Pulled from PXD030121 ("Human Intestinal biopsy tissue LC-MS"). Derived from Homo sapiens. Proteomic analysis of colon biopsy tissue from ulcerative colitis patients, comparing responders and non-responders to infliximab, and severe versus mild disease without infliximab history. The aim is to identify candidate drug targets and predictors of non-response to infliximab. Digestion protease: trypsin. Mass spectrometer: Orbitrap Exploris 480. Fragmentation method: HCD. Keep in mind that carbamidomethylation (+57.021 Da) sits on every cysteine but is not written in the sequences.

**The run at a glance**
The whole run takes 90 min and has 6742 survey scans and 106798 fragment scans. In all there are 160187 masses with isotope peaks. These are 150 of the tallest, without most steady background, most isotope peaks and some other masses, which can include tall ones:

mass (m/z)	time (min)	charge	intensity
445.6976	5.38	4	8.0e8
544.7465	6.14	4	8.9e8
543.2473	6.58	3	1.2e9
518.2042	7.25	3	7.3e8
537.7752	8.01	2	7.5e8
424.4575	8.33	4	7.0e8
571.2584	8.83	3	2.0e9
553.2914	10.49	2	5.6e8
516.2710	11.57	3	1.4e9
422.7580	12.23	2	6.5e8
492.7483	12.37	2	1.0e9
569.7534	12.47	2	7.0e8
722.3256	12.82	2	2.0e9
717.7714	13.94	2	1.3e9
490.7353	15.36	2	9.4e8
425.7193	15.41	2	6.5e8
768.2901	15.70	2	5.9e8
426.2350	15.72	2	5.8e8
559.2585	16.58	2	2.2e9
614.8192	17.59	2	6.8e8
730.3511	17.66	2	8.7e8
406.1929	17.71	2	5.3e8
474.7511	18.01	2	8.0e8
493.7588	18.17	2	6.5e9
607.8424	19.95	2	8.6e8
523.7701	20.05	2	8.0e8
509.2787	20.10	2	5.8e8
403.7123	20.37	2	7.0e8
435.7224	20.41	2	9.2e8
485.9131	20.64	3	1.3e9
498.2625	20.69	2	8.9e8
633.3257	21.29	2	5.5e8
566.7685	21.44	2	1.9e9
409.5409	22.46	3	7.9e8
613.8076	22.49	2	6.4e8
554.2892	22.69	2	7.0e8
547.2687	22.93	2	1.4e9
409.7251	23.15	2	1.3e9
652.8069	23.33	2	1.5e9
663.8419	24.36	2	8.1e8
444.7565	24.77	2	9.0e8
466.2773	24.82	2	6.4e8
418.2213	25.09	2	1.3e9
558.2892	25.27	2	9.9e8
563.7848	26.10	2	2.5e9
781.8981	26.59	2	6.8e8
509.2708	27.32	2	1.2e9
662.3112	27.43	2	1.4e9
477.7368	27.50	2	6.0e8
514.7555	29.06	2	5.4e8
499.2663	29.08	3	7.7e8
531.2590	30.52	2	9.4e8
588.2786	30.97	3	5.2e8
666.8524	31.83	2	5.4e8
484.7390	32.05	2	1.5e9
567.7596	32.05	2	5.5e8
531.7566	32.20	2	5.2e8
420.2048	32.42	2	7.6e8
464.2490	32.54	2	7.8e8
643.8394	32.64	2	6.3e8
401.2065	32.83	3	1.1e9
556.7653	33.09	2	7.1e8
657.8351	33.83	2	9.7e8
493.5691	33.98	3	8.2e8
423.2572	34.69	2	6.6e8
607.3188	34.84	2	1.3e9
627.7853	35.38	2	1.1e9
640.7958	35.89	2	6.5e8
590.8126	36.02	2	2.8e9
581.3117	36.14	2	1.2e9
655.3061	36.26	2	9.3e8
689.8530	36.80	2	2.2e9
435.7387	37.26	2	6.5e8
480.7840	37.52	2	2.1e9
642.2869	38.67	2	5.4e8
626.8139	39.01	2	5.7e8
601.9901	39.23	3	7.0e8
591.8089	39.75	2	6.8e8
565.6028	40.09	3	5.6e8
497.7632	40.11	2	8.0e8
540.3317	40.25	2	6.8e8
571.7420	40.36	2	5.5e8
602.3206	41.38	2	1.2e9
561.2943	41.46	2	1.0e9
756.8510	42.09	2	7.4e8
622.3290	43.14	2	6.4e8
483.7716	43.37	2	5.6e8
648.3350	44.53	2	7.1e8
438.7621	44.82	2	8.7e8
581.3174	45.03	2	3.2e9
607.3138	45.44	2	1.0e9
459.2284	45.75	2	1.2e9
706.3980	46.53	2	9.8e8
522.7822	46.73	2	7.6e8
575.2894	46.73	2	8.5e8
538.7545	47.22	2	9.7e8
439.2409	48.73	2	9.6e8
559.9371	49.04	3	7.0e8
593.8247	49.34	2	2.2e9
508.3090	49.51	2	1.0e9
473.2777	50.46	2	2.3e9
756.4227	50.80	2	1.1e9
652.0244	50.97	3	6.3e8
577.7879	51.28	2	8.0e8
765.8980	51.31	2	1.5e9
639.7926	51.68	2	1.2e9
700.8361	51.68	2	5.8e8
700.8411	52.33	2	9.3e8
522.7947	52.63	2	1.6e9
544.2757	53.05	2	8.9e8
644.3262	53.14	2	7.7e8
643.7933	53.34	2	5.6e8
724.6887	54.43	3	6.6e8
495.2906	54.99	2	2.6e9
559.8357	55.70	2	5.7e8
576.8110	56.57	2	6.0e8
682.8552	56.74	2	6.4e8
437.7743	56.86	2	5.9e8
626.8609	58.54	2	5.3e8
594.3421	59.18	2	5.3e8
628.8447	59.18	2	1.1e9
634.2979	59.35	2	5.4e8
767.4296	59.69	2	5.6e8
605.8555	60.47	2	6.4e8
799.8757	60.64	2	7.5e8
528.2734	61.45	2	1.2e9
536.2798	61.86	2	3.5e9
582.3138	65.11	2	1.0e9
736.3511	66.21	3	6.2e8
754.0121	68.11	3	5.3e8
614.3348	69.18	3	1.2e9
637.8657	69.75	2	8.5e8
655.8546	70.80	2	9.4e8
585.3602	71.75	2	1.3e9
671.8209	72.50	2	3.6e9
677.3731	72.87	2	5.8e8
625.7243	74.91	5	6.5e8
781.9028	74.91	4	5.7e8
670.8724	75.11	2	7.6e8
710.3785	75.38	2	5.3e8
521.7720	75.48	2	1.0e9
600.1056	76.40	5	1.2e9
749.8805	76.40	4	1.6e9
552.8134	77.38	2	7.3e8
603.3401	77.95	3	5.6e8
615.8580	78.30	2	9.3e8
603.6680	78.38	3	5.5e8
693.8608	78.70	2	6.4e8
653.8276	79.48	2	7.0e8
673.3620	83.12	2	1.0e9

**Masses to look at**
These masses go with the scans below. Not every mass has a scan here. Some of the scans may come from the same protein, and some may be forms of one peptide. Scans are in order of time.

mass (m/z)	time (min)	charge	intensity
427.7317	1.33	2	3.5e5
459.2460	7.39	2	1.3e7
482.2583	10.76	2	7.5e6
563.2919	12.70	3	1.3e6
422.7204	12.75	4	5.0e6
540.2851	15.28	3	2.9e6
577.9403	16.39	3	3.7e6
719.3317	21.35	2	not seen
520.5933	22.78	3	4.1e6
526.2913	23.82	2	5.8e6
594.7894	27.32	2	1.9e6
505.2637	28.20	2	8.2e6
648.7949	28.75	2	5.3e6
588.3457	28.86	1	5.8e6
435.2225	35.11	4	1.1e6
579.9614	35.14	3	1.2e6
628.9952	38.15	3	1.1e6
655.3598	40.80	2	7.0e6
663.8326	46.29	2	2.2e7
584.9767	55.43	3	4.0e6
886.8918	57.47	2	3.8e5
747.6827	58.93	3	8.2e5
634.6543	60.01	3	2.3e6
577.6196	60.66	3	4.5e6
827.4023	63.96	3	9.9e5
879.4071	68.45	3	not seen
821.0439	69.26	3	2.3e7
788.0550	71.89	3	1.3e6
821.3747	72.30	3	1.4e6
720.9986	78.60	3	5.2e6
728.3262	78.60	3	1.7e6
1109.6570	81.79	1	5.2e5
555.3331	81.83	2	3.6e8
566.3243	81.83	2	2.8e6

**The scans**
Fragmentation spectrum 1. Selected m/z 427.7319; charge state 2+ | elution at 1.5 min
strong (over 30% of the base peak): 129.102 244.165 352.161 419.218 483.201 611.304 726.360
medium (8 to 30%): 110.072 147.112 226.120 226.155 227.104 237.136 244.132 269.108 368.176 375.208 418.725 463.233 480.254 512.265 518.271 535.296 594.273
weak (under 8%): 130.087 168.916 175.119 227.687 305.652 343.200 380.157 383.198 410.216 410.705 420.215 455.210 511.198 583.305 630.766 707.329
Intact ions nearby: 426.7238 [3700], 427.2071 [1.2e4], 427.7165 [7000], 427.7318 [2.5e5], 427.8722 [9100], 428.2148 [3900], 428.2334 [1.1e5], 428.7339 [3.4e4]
Fragment matches:
y1: 147.11
y2: 244.17
y3: 375.21
y4: 512.27
y6: 726.36
b2: 244.13
b3: 343.20
b4: 480.25
b5: 611.30
y1-18: 129.10
y1-17: 130.09
y2-18: 226.16
b2-18: 226.12
b2-17: 227.10
b4-17: 463.23
b5-17: 594.27
a5: 583.31
precursor-18(2+): 418.73
precursor-17(2+): 419.22
internal VH: 237.14
internal HM: 269.11
internal DVH: 352.16
internal VHM: 368.18
internal DVHM: 483.20
Imm-H: 110.07
Interpretation: KDVHMPK (prob. 99%)

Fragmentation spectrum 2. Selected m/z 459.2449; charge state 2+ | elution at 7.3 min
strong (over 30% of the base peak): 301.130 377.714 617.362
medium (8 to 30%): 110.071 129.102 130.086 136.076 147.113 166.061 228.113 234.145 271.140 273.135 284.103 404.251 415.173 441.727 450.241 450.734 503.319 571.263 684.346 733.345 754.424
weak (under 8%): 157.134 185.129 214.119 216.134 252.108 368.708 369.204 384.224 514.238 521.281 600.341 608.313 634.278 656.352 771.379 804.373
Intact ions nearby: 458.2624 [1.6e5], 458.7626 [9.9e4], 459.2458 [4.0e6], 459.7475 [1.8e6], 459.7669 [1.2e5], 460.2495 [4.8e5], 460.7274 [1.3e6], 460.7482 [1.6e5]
Fragment matches:
y1: 147.11
y2: 234.15
y4: 404.25
y5: 503.32
y6: 617.36
y7: 754.42
y7(2+): 377.71
b2: 301.13
b3: 415.17
b4: 514.24
b5: 571.26
b6: 684.35
b7: 771.38
y1-18: 129.10
y1-17: 130.09
y2-18: 216.13
y6-17: 600.34
y7-18(2+): 368.71
y7-17(2+): 369.20
a2: 273.14
a6: 656.35
precursor-18(2+): 450.24
precursor-17(2+): 450.73
internal NV: 214.12
internal HN: 252.11
internal NVG: 271.14
internal NVGL: 384.22
Imm-H: 110.07
Imm-Y: 136.08
Interpretation: YHNVGLSK (prob. 99%)

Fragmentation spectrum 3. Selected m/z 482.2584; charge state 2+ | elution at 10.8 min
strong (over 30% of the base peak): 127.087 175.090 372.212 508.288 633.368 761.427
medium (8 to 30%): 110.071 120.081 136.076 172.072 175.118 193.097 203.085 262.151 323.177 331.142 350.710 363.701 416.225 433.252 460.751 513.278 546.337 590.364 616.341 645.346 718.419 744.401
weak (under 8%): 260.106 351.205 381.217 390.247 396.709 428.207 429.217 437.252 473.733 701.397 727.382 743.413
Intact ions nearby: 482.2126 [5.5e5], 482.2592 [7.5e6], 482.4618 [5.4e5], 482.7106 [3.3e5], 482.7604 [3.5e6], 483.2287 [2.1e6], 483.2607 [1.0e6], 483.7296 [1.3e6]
Fragment matches:
y1: 175.12
y2: 262.15
y3: 433.25
y4: 546.34
y5: 633.37
y6: 761.43
y6(2+): 381.22
b2: 203.09
b3: 331.14
y3-17: 416.23
y5-17: 616.34
y6-18: 743.41
y6-17: 744.40
y6-18(2+): 372.21
a2: 175.09
internal MQ: 260.11
Interpretation: AMQSLK[+43.0058]SR (prob. 90%)

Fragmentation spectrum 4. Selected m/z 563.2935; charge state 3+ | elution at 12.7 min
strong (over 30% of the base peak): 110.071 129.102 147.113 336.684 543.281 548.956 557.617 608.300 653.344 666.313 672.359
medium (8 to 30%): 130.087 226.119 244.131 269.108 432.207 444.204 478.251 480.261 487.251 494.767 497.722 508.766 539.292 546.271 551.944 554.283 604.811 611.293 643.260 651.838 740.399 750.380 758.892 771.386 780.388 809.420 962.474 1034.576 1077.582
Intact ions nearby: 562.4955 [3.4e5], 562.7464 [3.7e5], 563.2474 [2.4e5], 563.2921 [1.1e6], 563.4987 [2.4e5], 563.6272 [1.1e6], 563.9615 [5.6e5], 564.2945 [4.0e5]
Compared with scan 1, the neutral mass is about 833.41 Da heavier. Recurring here: scan 1's b2, b4, b5 and y1. Moved by the same mass: scan 1's y2 to 1077.58 (y9 here).
Fragment matches:
y1: 147.11
y6: 672.36
y6(2+): 336.68
y7: 809.42
y9: 1077.58
y9(2+): 539.29
y10(2+): 604.81
y13(2+): 780.39
b2: 244.13
b4: 480.26
b5: 611.29
b8(2+): 508.77
b13(2+): 771.39
y1-18: 129.10
y1-17: 130.09
b2-18: 226.12
precursor-17(3+): 557.62
internal HM: 269.11
Imm-H: 110.07
Interpretation: KDVHMPK[+43.0058]HPELADK (prob. 90%)

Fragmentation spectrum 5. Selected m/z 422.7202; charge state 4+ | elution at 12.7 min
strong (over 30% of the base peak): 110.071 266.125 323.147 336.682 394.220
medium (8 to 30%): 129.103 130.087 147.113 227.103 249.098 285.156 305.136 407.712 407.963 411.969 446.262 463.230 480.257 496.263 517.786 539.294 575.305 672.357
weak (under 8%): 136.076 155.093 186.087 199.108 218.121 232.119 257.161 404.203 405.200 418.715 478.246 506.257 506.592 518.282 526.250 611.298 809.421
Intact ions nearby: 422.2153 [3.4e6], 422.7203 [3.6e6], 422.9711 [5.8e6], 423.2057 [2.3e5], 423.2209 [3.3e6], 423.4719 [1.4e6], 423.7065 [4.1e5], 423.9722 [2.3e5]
Same neutral mass as scan 4, at another charge and at about the same time. The peaks in common include scan 4's b4, b5, y1, y6, y6(2+), y7 and y9(2+).
Fragment matches:
y1: 147.11
y4: 446.26
y5: 575.31
y6: 672.36
y6(2+): 336.68
y7: 809.42
y9(2+): 539.29
b4: 480.26
b5: 611.30
y1-18: 129.10
y1-17: 130.09
b2-17: 227.10
b4-17: 463.23
b4-17(2+): 232.12
internal PELAD: 526.25
Imm-H: 110.07
Interpretation: KDVHMPK[+43.0058]HPELADK (prob. 85%)

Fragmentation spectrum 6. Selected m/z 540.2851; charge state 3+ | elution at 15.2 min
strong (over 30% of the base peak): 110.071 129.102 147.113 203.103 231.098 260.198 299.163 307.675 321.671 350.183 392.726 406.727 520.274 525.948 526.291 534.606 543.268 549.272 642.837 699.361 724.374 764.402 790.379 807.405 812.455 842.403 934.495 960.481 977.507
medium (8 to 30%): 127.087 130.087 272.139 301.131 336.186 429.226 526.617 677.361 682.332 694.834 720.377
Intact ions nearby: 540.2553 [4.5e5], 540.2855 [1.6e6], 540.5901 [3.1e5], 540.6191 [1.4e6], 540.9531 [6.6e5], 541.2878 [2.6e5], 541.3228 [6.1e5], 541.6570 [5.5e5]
Fragment matches:
y1: 147.11
y2: 260.20
y4: 549.27
y5: 720.38
y6: 807.41
y8: 977.51
b3: 429.23
b4: 543.27
b4(2+): 272.14
b5(2+): 321.67
b6: 699.36
b6(2+): 350.18
b7(2+): 406.73
y1-18: 129.10
y1-17: 130.09
y6-17: 790.38
y8-17: 960.48
b6-17: 682.33
precursor-17(3+): 534.61
internal YH: 301.13
Imm-H: 110.07
Interpretation: KYHNVGLSK[+43.0058]CEIK (prob. 85%)

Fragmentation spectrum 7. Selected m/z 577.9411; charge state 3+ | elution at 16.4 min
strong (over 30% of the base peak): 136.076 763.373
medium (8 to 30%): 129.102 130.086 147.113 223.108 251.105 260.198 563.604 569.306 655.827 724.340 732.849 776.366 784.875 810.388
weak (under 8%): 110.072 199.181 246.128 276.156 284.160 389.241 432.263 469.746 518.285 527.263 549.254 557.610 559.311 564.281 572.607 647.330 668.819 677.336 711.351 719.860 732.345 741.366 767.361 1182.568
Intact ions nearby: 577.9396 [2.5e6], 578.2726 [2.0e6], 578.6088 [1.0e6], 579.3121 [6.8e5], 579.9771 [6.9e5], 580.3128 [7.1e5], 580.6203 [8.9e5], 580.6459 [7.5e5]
Fragment matches:
y1: 147.11
y2: 260.20
y3: 389.24
y4: 518.29
y5: 647.33
y6: 810.39
y7(2+): 469.75
y8(2+): 527.26
y9: 1182.57
y10(2+): 677.34
y11(2+): 741.37
y12(2+): 784.88
b2: 251.11
y1-18: 129.10
y1-17: 130.09
y10-17(2+): 668.82
y11-18(2+): 732.35
y11-17(2+): 732.85
y12-17(2+): 776.37
a2: 223.11
Imm-Y: 136.08
Interpretation: YSQK[+43.0058]EDKYEEEIK (prob. 85%)

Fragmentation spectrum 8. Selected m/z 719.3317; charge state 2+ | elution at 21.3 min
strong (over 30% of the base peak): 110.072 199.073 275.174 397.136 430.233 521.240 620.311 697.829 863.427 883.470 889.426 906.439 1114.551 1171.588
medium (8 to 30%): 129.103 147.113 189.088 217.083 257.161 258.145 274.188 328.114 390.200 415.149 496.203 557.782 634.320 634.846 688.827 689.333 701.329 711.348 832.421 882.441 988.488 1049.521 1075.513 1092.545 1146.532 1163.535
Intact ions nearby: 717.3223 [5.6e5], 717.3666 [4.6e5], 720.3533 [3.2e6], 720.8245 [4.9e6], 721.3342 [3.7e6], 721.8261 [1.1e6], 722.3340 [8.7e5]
Fragment matches:
y1: 147.11
y2: 275.17
y3: 390.20
y4: 521.24
y5: 620.31
y7: 906.44
y9: 1092.55
b2: 217.08
y1-18: 129.10
y2-18: 257.16
y2-17: 258.15
y8-17: 988.49
y9-17: 1075.51
b2-18: 199.07
b3-18: 328.11
b4-18: 415.15
a2: 189.09
Interpretation: ESESVDK[+43.0058]VMDQK (prob. 90%)

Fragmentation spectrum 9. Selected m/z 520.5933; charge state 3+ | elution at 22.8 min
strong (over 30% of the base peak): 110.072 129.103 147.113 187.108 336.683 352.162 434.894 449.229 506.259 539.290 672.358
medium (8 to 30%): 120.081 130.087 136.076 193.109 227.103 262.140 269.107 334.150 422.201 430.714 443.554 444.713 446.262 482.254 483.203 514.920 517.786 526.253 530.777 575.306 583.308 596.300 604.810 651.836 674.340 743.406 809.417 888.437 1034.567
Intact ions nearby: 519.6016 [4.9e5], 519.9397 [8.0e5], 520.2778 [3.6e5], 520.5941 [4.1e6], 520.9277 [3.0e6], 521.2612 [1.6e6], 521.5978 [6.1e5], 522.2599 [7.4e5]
Relative to scan 5, the neutral mass is about 128.09 Da lighter. Recurring here: that scan's y1, y4, y5, y6, y6(2+), y7 and y9(2+). Moved by the same mass: that scan's b4 to 352.16 (b3 here), b5 to 483.20 (b4 here).
Fragment matches:
y1: 147.11
y2: 262.14
y4: 446.26
y5: 575.31
y6: 672.36
y6(2+): 336.68
y7: 809.42
y9(2+): 539.29
y10(2+): 604.81
y11(3+): 449.23
b3: 352.16
b4: 483.20
b7(2+): 444.71
y1-18: 129.10
y1-17: 130.09
y8-17(2+): 482.25
y9-17(2+): 530.78
y10-17(2+): 596.30
b3-18: 334.15
a2: 187.11
precursor-17(3+): 514.92
internal PE: 227.10
internal HM: 269.11
internal PELAD: 526.25
Imm-H: 110.07
Interpretation: DVHMPK[+43.0058]HPELADK (prob. 90%)

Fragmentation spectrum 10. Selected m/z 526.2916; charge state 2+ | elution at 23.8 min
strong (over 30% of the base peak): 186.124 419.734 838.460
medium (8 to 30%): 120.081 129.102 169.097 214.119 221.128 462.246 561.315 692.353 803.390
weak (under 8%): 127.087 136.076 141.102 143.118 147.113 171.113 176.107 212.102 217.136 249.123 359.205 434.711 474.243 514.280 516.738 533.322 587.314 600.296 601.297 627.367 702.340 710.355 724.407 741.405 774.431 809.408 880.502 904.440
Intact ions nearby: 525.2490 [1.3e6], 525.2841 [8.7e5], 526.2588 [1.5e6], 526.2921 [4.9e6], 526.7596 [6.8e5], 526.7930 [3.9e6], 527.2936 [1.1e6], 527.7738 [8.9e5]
Fragment matches:
y1: 147.11
y4: 514.28
y5: 627.37
y6: 741.41
y7: 838.46
y7(2+): 419.73
b2: 214.12
b7: 774.43
y1-18: 129.10
a2: 186.12
internal PN: 212.10
internal PNLH: 462.25
internal PNLHV: 561.32
internal PNLHVM: 692.35
Interpretation: NVPNLHVMK (prob. 99%)
Likely interfering peptide: FTTDLDSPR, charge 2, m/z 526.26; its peaks: b2 249.12, y3 359.21, y5 587.31, y6 702.34, y7 803.39, y8 904.44

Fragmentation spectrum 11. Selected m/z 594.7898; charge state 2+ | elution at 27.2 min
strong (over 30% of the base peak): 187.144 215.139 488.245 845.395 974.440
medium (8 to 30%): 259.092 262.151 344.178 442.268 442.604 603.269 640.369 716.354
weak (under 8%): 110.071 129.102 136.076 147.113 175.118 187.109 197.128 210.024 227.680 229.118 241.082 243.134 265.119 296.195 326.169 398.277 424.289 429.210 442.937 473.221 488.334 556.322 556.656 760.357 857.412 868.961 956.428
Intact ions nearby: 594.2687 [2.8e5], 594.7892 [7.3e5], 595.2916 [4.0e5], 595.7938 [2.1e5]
Fragment matches:
y1: 175.12
y2: 262.15
y4: 488.25
y5: 603.27
y6: 716.35
y7: 845.40
y8: 974.44
b2: 215.14
b3: 344.18
b4: 473.22
y8-18: 956.43
b2-18: 197.13
b3-18: 326.17
a2: 187.14
internal LD: 229.12
internal EE-18: 241.08
internal LE: 243.13
internal EE: 259.09
Interpretation: TLEELDPESR (prob. 99%)

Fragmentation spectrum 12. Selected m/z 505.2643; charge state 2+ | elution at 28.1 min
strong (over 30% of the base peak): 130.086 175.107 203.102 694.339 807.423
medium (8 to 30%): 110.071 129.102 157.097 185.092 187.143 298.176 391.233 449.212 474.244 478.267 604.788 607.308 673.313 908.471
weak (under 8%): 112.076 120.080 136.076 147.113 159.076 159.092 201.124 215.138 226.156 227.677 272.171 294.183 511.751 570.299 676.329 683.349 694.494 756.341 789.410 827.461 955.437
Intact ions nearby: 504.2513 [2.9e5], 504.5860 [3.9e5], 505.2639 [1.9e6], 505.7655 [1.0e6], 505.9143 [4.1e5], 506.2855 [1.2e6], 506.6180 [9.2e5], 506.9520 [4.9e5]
Fragment matches:
y1: 147.11
y2: 294.18
y3: 391.23
y4: 478.27
y5: 607.31
y6: 694.34
y7: 807.42
y8: 908.47
b2: 203.10
y1-18: 129.10
y1-17: 130.09
y6-18: 676.33
y7-18: 789.41
b2-18: 185.09
b3-18: 298.18
a2: 175.11
internal TL-28: 187.14
internal LS: 201.12
internal TL: 215.14
Imm-F: 120.08
Interpretation: TTLSESPFK (prob. 99%)

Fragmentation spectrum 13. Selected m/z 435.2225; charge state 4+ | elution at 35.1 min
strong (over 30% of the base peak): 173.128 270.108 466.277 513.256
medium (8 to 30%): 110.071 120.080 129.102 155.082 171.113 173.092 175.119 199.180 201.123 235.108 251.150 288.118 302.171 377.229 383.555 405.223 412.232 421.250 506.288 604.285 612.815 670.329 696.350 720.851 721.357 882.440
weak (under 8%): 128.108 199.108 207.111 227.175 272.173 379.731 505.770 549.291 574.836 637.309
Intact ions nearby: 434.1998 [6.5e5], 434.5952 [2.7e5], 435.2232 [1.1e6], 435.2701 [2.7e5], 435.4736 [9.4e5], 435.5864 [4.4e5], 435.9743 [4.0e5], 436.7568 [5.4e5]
Fragment matches:
y3: 412.23
y4: 549.29
y5: 696.35
y6: 882.44
y7(2+): 505.77
y9(2+): 612.82
y10(2+): 670.33
y11(2+): 720.85
y12(3+): 513.26
b2: 201.12
y1-18: 129.10
a2: 173.13
internal PT-28: 171.11
internal PT: 199.11
Imm-H: 110.07
Imm-F: 120.08
y11(2+) iso1: 721.36
Interpretation: TVPTDVDKWFHHQK (prob. 99%)

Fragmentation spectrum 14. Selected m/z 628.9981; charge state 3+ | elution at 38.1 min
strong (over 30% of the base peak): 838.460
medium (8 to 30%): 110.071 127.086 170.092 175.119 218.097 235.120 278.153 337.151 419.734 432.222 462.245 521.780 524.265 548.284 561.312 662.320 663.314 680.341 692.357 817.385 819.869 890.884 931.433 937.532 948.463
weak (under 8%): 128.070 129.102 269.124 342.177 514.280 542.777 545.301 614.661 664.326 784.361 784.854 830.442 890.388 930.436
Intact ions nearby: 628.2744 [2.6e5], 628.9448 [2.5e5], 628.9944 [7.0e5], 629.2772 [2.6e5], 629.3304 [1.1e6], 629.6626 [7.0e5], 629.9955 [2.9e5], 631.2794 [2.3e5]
Fragment matches:
y2: 278.15
y4: 514.28
y7: 838.46
y7(2+): 419.73
y8: 937.53
b2: 235.12
b5: 548.28
b6: 663.31
b8: 948.46
b9(2+): 524.27
y1-18: 129.10
b7-17: 817.39
b8-18: 930.44
b8-17: 931.43
internal PNLH: 462.25
internal PNLHV: 561.31
internal PNLHVM: 692.36
Imm-H: 110.07
Interpretation: HPELADK[+43.0058]NVPNLHVMK (prob. 40%)

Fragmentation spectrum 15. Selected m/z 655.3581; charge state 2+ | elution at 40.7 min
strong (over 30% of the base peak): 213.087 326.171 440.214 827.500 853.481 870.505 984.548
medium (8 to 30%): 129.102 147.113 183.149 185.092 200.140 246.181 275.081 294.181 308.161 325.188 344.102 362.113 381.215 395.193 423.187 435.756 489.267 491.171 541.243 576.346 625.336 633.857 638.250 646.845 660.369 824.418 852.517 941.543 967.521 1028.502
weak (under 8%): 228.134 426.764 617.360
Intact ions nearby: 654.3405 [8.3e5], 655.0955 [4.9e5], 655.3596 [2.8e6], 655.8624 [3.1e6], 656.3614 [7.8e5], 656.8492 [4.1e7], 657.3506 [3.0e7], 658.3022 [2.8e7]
Fragment matches:
y1: 147.11
y2: 246.18
y4: 489.27
y5: 660.37
y7: 870.51
y7(2+): 435.76
y8: 984.55
b2: 213.09
b3: 326.17
b4: 440.21
y1-18: 129.10
y7-17: 853.48
y8-17: 967.52
b3-18: 308.16
b4-17: 423.19
a2: 185.09
precursor-17(2+): 646.85
internal LN-28: 200.14
internal LN: 228.13
internal PLN: 325.19
Interpretation: DPLNPIK[+43.0058]QDVK (prob. 90%)

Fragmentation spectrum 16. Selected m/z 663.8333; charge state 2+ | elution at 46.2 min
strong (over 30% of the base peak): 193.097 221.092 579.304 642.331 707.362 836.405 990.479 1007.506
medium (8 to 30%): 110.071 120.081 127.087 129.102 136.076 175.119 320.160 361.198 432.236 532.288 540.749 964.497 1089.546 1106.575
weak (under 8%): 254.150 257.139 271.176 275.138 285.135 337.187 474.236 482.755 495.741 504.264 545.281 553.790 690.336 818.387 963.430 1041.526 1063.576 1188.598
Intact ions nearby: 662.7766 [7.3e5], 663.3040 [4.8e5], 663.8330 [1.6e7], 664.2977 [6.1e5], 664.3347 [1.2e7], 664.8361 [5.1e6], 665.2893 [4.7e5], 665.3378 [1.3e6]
Fragment matches:
y1: 175.12
y2: 361.20
y3: 432.24
y4: 579.30
y5: 707.36
y6: 836.41
y7: 1007.51
y8: 1106.58
y8(2+): 553.79
b2: 221.09
b3: 320.16
y5-17: 690.34
y6-18: 818.39
y7-17: 990.48
y7-17(2+): 495.74
y8-17: 1089.55
y8-17(2+): 545.28
b4-17: 474.24
a2: 193.10
internal VK[+43.0058]: 271.18
Imm-F: 120.08
Imm-Y: 136.08
Interpretation: GYVK[+43.0058]EQFAWR (prob. 90%)

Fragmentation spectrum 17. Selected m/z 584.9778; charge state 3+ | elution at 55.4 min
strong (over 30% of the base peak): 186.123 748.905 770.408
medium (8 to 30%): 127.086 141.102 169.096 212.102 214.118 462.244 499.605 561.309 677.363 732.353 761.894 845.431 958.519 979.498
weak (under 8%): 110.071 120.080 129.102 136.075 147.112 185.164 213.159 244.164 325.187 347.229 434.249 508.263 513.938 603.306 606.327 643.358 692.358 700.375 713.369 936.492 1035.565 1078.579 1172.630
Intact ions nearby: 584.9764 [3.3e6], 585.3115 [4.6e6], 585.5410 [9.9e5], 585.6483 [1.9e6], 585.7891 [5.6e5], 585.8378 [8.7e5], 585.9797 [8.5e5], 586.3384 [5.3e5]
Fragment matches: nothing assigned
Interpretation: not identified

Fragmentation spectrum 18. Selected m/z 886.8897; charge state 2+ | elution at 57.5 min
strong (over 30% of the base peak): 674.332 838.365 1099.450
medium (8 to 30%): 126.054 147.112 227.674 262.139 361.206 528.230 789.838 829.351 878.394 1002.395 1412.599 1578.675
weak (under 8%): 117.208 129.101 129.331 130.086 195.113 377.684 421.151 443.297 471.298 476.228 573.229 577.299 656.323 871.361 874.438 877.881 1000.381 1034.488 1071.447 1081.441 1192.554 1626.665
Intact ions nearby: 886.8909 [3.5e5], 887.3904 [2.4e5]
Fragment matches:
y1: 147.11
y2: 262.14
y3: 361.21
y4: 476.23
y6: 674.33
y8: 874.44
y9: 1034.49
y11: 1192.55
y14: 1578.68
y14(2+): 789.84
y15(2+): 838.37
b2: 195.11
b9: 1000.38
b10: 1099.45
b15: 1626.67
y1-18: 129.10
y1-17: 130.09
y6-18: 656.32
y15-18(2+): 829.35
b10-18: 1081.44
a10: 1071.45
precursor-18(2+): 877.88
internal PTDVD: 528.23
Interpretation: PPPCESACTVPTDVDK (prob. 99%)

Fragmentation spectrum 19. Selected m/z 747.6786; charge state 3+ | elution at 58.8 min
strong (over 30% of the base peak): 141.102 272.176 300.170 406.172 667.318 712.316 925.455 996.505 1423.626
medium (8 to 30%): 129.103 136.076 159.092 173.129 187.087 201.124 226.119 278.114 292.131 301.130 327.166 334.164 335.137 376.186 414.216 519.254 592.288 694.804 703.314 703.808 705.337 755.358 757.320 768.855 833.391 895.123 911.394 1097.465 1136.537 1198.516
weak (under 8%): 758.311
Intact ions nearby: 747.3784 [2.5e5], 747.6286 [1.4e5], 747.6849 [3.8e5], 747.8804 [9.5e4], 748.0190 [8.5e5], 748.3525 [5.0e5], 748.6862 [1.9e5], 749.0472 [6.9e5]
Fragment matches:
y3: 376.19
y6: 667.32
y6(2+): 334.16
y8: 911.39
y9: 1097.47
y10: 1198.52
y12: 1423.63
y12(2+): 712.32
y13(2+): 768.86
b2: 300.17
b3: 414.22
b6: 705.34
y1-18: 129.10
y12-18(2+): 703.31
y12-17(2+): 703.81
a2: 272.18
internal PQ: 226.12
internal NY: 278.11
internal YGA: 292.13
internal WN: 301.13
internal PQT: 327.17
internal NYG: 335.14
internal NYGA: 406.17
internal PQTWED: 757.32
Imm-Y: 136.08
Imm-W: 159.09
Interpretation: IWNYGAIPQTWEDPGHNDK (prob. 99%)

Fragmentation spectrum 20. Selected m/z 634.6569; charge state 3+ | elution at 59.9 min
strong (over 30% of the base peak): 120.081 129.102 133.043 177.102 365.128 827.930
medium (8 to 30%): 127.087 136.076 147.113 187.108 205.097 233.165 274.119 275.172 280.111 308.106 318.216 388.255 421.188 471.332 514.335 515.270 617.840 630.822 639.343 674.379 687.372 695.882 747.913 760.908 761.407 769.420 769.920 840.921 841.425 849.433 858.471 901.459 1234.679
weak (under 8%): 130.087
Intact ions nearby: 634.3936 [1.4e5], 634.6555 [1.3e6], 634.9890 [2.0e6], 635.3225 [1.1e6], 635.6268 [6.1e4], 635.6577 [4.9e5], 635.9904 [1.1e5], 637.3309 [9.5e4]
Fragment matches:
y1: 147.11
y2: 318.22
y4: 514.34
y7: 901.46
y10(2+): 639.34
y11(2+): 695.88
y12(2+): 769.42
y13(2+): 849.43
b2: 205.10
b3: 365.13
y1-18: 129.10
y1-17: 130.09
y10-17(2+): 630.82
y11-17(2+): 687.37
y12-17(2+): 760.91
y13-17(2+): 840.92
a2: 177.10
internal FC-28: 280.11
internal FC: 308.11
internal CFI: 421.19
Imm-F: 120.08
Imm-C(cam): 133.04
y12-17(2+) iso1: 761.41
y12(2+) iso1: 769.92
y13-17(2+) iso1: 841.43
Interpretation: GFCFITFKEEEPVK[+43.0058]K (prob. 90%)

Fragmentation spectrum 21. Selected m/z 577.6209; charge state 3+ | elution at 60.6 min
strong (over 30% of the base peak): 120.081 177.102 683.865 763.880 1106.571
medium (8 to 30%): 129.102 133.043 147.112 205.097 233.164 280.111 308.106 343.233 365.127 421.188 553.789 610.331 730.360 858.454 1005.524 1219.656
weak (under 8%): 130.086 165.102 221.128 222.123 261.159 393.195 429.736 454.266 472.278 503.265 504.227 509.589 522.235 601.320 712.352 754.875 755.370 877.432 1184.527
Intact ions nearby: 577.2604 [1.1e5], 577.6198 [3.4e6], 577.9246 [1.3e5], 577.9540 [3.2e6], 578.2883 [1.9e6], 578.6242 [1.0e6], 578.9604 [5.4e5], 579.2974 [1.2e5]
Relative to scan 20, this peptide measures about 171.11 Da lighter. Recurring here: that scan's b2, b3 and y1. Shifted by that mass, divided by the ion's charge: scan 20's y4 to 343.23 (y3 here), y7 to 730.36 (y6 here), y10(2+) to 553.79 (y9(2+) here), y11(2+) to 610.33 (y10(2+) here), y12(2+) to 683.87 (y11(2+) here).
Fragment matches:
y1: 147.11
y3: 343.23
y4: 472.28
y5: 601.32
y6: 730.36
y7: 858.45
y7(2+): 429.74
y8: 1005.52
y8(2+): 503.27
y9: 1106.57
y9(2+): 553.79
y10: 1219.66
y10(2+): 610.33
y11(2+): 683.87
y12(2+): 763.88
y12(3+): 509.59
b2: 205.10
b3: 365.13
y1-18: 129.10
y1-17: 130.09
y4-18: 454.27
y6-18: 712.35
y12-18(2+): 754.88
y12-17(2+): 755.37
a2: 177.10
internal FI-28: 233.16
internal FI: 261.16
internal FC-28: 280.11
internal FC: 308.11
internal CFI: 421.19
internal CFIT: 522.24
Imm-F: 120.08
Imm-C(cam): 133.04
Interpretation: GFCFITFKEEEPVK (prob. 99%)

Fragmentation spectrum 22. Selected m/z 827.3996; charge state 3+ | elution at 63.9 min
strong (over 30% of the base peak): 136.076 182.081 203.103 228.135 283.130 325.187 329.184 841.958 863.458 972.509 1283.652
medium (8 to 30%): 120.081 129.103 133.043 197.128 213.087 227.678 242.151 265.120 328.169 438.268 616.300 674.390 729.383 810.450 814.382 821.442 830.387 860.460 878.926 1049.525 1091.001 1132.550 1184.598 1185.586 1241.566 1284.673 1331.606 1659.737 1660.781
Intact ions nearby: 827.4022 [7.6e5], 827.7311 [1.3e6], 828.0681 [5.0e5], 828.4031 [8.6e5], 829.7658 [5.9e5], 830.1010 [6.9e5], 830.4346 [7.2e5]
Fragment matches:
y1: 182.08
y2: 283.13
y7: 821.44
b3: 228.14
b4: 329.18
b7: 616.30
b8: 729.38
b10: 972.51
b12: 1184.60
b13: 1283.65
b16: 1659.74
b16(2+): 830.39
y2-18: 265.12
internal PV: 197.13
internal TT: 203.10
internal DP: 213.09
internal QL: 242.15
internal PVQ: 325.19
Imm-C(cam): 133.04
Imm-Y: 136.08
Interpretation: GAVTSEALKDPDVCTDPVQLTTY (prob. 90%)

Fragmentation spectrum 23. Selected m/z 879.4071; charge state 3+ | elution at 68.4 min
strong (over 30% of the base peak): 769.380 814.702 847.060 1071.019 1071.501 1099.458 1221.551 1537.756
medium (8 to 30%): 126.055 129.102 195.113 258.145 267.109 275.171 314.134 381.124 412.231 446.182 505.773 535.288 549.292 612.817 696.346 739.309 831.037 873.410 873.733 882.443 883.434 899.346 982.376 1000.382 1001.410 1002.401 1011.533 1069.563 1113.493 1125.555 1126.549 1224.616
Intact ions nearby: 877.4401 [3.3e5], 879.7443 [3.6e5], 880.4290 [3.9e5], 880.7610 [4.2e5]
Against scan 18, this peptide measures about 863.43 Da heavier. The peaks in common include scan 18's b2, b9 and b10. Moved by the same mass, divided by the ion's charge: scan 18's y2 to 1125.56 (y8 here), y3 to 1224.62 (y9 here), y6 to 1537.76 (y12 here), y14(2+) to 1221.55 (y20(2+) here).
Fragment matches:
y2: 275.17
y3: 412.23
y4: 549.29
y5: 696.35
y6: 882.44
y7(2+): 505.77
y8: 1125.56
y9: 1224.62
y9(2+): 612.82
y12: 1537.76
y12(2+): 769.38
y20(2+): 1221.55
y20(3+): 814.70
y21(3+): 847.06
b2: 195.11
b7: 739.31
b8: 899.35
b9: 1000.38
b10: 1099.46
y1-18: 129.10
y2-17: 258.15
b9-18: 982.38
precursor-18(3+): 873.41
precursor-17(3+): 873.73
internal PTD: 314.13
y8 iso1: 1126.55
Interpretation: PPPCESACTVPTDVDKWFHHQK (prob. 99%)

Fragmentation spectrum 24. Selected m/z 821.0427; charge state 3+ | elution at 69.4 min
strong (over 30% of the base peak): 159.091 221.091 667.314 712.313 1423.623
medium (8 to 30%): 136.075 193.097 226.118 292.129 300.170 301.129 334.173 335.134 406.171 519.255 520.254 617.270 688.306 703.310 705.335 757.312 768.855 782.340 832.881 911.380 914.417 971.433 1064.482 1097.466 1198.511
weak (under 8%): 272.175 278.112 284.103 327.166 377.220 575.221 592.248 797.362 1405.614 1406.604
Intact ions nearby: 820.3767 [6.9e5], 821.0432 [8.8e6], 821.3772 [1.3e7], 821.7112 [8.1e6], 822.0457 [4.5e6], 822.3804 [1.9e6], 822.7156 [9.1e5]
Against scan 19, this peptide measures about 220.09 Da heavier. Shared peaks include scan 19's y6, y8, y9, y10, y12, y12(2+) and y13(2+). Moved by the same mass: scan 19's b2 to 520.25 (b4 here).
Fragment matches:
y6: 667.31
y7: 782.34
y8: 911.38
y9: 1097.47
y10: 1198.51
y12: 1423.62
y12(2+): 712.31
y13(2+): 768.86
y15(2+): 832.88
y16(2+): 914.42
y17(2+): 971.43
y18(2+): 1064.48
b2: 221.09
b3: 334.17
b4: 520.25
b6: 797.36
y12-18: 1405.61
y12-17: 1406.60
y12-18(2+): 703.31
b5-17: 617.27
a2: 193.10
internal PQ: 226.12
internal IW-28: 272.18
internal NY: 278.11
internal YGA: 292.13
internal IW: 300.17
internal WN: 301.13
internal PQT: 327.17
internal NYG: 335.13
internal NYGA: 406.17
internal PQTWED: 757.31
Imm-Y: 136.08
Imm-W: 159.09
Interpretation: GYIWNYGAIPQTWEDPGHNDK (prob. 99%)

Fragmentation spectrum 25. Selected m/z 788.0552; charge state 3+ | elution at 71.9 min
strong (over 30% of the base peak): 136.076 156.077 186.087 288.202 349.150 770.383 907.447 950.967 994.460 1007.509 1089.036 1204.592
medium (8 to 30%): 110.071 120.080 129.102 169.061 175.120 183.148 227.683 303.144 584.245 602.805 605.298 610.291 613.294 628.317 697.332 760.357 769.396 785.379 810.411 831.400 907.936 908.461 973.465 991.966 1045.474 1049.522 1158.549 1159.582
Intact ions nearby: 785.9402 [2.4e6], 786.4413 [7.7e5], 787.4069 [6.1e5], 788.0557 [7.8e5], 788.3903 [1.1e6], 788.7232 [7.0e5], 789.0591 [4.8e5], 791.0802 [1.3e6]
Fragment matches:
y1: 156.08
y2: 303.14
y6: 760.36
y7: 831.40
y8: 994.46
y10: 1204.59
y10(2+): 602.81
y13(2+): 785.38
y15(2+): 907.45
y16(2+): 950.97
y17(2+): 1007.51
y18(2+): 1089.04
b2: 186.09
b3: 349.15
b9: 1045.47
b10: 1158.55
b11(2+): 628.32
b2-17: 169.06
Imm-H: 110.07
Imm-F: 120.08
Imm-Y: 136.08
Interpretation: GQYISPFHDIPIYADKDVFH (prob. 99%)

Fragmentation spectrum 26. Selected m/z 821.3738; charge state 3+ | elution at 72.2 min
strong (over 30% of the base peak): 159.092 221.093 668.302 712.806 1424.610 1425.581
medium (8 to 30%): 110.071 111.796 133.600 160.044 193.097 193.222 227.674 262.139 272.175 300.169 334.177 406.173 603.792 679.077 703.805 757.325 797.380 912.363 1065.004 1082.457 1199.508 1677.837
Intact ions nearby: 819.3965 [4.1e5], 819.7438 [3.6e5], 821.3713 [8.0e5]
Relative to scan 24, the neutral mass is about 0.99 Da heavier. The peaks in common include that scan's b2 and b3. Moved by the same mass, divided by the ion's charge: scan 24's y6 to 668.30, y8 to 912.36, y10 to 1199.51, y12 to 1424.61, y12(2+) to 712.81.
Fragment matches:
y2: 262.14
y6: 668.30
y8: 912.36
y10: 1199.51
y12: 1424.61
y12(2+): 712.81
b2: 221.09
b3: 334.18
y12-18(2+): 703.81
a2: 193.10
internal IW-28: 272.18
internal IW: 300.17
internal NYGA: 406.17
Imm-H: 110.07
Imm-W: 159.09
Interpretation: GYIWNYGAIPQTWEDPGHN[+0.9840]DK (prob. 85%)

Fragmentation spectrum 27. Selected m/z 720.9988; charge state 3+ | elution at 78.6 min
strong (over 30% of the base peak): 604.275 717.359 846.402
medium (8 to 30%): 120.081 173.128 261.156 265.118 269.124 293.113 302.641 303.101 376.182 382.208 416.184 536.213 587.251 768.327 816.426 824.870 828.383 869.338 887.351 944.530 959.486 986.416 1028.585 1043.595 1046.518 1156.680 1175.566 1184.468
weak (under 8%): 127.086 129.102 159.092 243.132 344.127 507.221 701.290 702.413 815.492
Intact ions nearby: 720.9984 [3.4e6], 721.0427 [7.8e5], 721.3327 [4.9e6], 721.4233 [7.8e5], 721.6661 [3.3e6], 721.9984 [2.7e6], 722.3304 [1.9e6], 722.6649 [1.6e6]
Fragment matches:
y2: 261.16
y3: 376.18
y4: 507.22
y5: 604.28
y5(2+): 302.64
y6: 717.36
y7: 846.40
y8: 959.49
y9: 1046.52
y10: 1175.57
b2: 293.11
b6: 701.29
b8: 887.35
b9: 986.42
y1-18: 129.10
y5-17: 587.25
b5-18: 536.21
b8-18: 869.34
a2: 265.12
internal IE: 243.13
internal PMD: 344.13
Imm-F: 120.08
Interpretation: EYFGGFGEVESIELPMDNK (prob. 99%)

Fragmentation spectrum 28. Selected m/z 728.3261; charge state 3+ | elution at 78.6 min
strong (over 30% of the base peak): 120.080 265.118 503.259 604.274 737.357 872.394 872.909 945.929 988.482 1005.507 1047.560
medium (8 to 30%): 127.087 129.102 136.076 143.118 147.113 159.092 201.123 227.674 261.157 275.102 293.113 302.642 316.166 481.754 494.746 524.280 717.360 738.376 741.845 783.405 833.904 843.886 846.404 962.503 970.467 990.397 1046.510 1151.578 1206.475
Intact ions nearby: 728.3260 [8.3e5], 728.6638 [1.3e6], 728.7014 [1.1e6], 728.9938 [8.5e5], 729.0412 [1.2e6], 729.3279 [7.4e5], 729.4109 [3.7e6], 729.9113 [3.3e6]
Compared with scan 27, this peptide measures about 21.98 Da heavier. Shared peaks include that scan's b2, y2, y5, y5(2+), y6, y7 and y9.
Fragment matches:
y1: 147.11
y2: 261.16
y5: 604.27
y5(2+): 302.64
y6: 717.36
y7: 846.40
y9: 1046.51
y13(2+): 741.85
y15(2+): 843.89
y16(2+): 872.39
y17(2+): 945.93
b2: 293.11
y1-18: 129.10
b2-18: 275.10
b11-18: 1206.48
a2: 265.12
internal SI: 201.12
Imm-F: 120.08
Imm-Y: 136.08
Interpretation: EYFGGFGEVESIELPMDNK and a sodium ion in place of a proton (+21.982 Da), position not fixed by the fragments (prob. 90%)

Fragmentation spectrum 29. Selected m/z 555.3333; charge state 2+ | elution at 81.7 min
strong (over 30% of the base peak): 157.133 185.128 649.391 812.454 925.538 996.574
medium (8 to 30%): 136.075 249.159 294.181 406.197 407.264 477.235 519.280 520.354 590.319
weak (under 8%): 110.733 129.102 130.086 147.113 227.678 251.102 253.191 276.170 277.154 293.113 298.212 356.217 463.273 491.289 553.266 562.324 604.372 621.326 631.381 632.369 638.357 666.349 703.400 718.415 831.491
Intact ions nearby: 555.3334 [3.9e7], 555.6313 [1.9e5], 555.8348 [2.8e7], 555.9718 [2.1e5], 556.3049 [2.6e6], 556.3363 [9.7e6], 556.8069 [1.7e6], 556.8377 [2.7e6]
Fragment matches:
y1: 147.11
y2: 294.18
y3: 407.26
y5: 649.39
y6: 812.45
y7: 925.54
y7(2+): 463.27
y8: 996.57
b2: 185.13
b3: 298.21
b5: 590.32
b6: 703.40
y1-18: 129.10
y1-17: 130.09
y2-18: 276.17
y2-17: 277.15
y5-18: 631.38
y5-17: 632.37
a2: 157.13
a5: 562.32
internal YE: 293.11
internal ELL: 356.22
internal IYE: 406.20
internal AIYE: 477.24
internal IYEL: 519.28
Imm-Y: 136.08
Interpretation: IAIYELLFK (prob. 99%)

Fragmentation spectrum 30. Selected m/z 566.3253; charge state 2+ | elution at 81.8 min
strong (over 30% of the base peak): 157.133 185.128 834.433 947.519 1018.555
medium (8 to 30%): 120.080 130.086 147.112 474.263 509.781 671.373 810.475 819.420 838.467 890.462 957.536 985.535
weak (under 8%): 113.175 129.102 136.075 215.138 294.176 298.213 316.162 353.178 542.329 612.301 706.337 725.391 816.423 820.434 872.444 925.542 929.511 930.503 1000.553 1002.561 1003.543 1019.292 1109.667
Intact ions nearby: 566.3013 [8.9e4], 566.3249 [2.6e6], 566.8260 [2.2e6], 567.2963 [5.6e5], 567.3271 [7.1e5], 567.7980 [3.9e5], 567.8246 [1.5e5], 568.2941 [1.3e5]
Against scan 29, this peptide measures about 21.98 Da heavier. Shared peaks include scan 29's b2, b3 and y1. Shifted by that mass, divided by the ion's charge: that scan's b5 to 612.30, y5 to 671.37, y6 to 834.43, y7 to 947.52, y7(2+) to 474.26.
Fragment matches:
y1: 147.11
y5: 671.37
y6: 834.43
y7: 947.52
y7(2+): 474.26
y8: 1018.56
y8(2+): 509.78
b2: 185.13
b3: 298.21
b5: 612.30
b7: 838.47
b8: 985.54
y1-18: 129.10
y1-17: 130.09
y6-18: 816.42
y7-18: 929.51
y8-18: 1000.55
a2: 157.13
a7: 810.48
a8: 957.54
Imm-F: 120.08
Imm-Y: 136.08
Interpretation: IAIYELLFK with a sodium ion in place of a proton (+21.982 Da); the site is not settled (prob. 90%)

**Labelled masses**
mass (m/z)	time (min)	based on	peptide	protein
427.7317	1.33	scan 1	KDVHMPK	RPS10 (or a close relative)
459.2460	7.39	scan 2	YHNVGLSK	HNRNPD
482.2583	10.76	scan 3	AMQSLK[+43.0058]SR	RPS10 (or a close relative)
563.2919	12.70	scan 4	KDVHMPK[+43.0058]HPELADK	RPS10 (or a close relative)
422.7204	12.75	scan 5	KDVHMPK[+43.0058]HPELADK	RPS10 (or a close relative)
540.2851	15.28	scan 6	KYHNVGLSK[+43.0058]CEIK	HNRNPD
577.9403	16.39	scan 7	YSQK[+43.0058]EDKYEEEIK	TPM3
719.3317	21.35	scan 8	ESESVDK[+43.0058]VMDQK	HNRNPD
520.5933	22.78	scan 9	DVHMPK[+43.0058]HPELADK	RPS10 (or a close relative)
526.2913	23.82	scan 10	NVPNLHVMK	RPS10 (or a close relative)
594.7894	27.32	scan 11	TLEELDPESR	MRPL54
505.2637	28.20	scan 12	TTLSESPFK	PPA1
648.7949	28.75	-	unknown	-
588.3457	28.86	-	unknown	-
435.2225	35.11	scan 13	TVPTDVDKWFHHQK	PPA1
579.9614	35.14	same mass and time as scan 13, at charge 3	TVPTDVDKWFHHQK	PPA1
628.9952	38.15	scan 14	HPELADK[+43.0058]NVPNLHVMK (only a guess)	RPS10 (or a close relative), if the peptide is right
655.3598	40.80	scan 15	DPLNPIK[+43.0058]QDVK	PPA1
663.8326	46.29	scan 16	GYVK[+43.0058]EQFAWR	RPS10
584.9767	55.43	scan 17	unknown	-
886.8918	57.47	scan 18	PPPCESACTVPTDVDK	PPA1
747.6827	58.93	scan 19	IWNYGAIPQTWEDPGHNDK	PPA1
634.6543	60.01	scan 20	GFCFITFKEEEPVK[+43.0058]K	HNRNPD
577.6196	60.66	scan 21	GFCFITFKEEEPVK	HNRNPD
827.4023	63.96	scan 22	GAVTSEALKDPDVCTDPVQLTTY	MRPL54
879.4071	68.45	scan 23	PPPCESACTVPTDVDKWFHHQK	PPA1
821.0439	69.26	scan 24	GYIWNYGAIPQTWEDPGHNDK	PPA1
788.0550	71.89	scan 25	GQYISPFHDIPIYADKDVFH	PPA1
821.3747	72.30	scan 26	GYIWNYGAIPQTWEDPGHN[+0.9840]DK	PPA1
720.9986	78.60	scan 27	EYFGGFGEVESIELPMDNK	HNRNPD
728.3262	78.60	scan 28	EYFGGFGEVESIELPMDNK plus a sodium ion in place of a proton (+21.982 Da), site not determined	HNRNPD
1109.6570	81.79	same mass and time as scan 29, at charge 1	IAIYELLFK	RPS10
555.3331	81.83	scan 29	IAIYELLFK	RPS10
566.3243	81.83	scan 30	IAIYELLFK and a sodium ion in place of a proton (+21.982 Da), position not fixed by the fragments	RPS10

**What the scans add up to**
- Scans 1, 3, 4, 5, 9, 10, 16, 29 and 30: 7 peptides of Small ribosomal subunit protein eS10 (RPS10, P46783). These scans cover residues 9-17 and 25-65 of its 165 residues. 5 of the peptides could also come from a close relative. Scan 14 may belong here too.
- Scans 2, 6, 8, 20, 21, 27 and 28: 6 peptides of Heterogeneous nuclear ribonucleoprotein D0 (HNRNPD, Q14103). These scans cover residues 147-158, 200-218, 224-238 and 243-255 of its 355 residues.
- Scans 11 and 22: 2 peptides of Large ribosomal subunit protein mL54 (MRPL54, Q6P161). These scans cover residues 49-71 and 106-115 of its 138 residues.
- Scans 12, 13, 15, 18, 19, 23, 24, 25 and 26: 8 peptides of Inorganic pyrophosphatase (PPA1, Q15181). These scans cover residues 26-45, 64-74, 89-109, 245-253 and 267-288 of its 289 residues.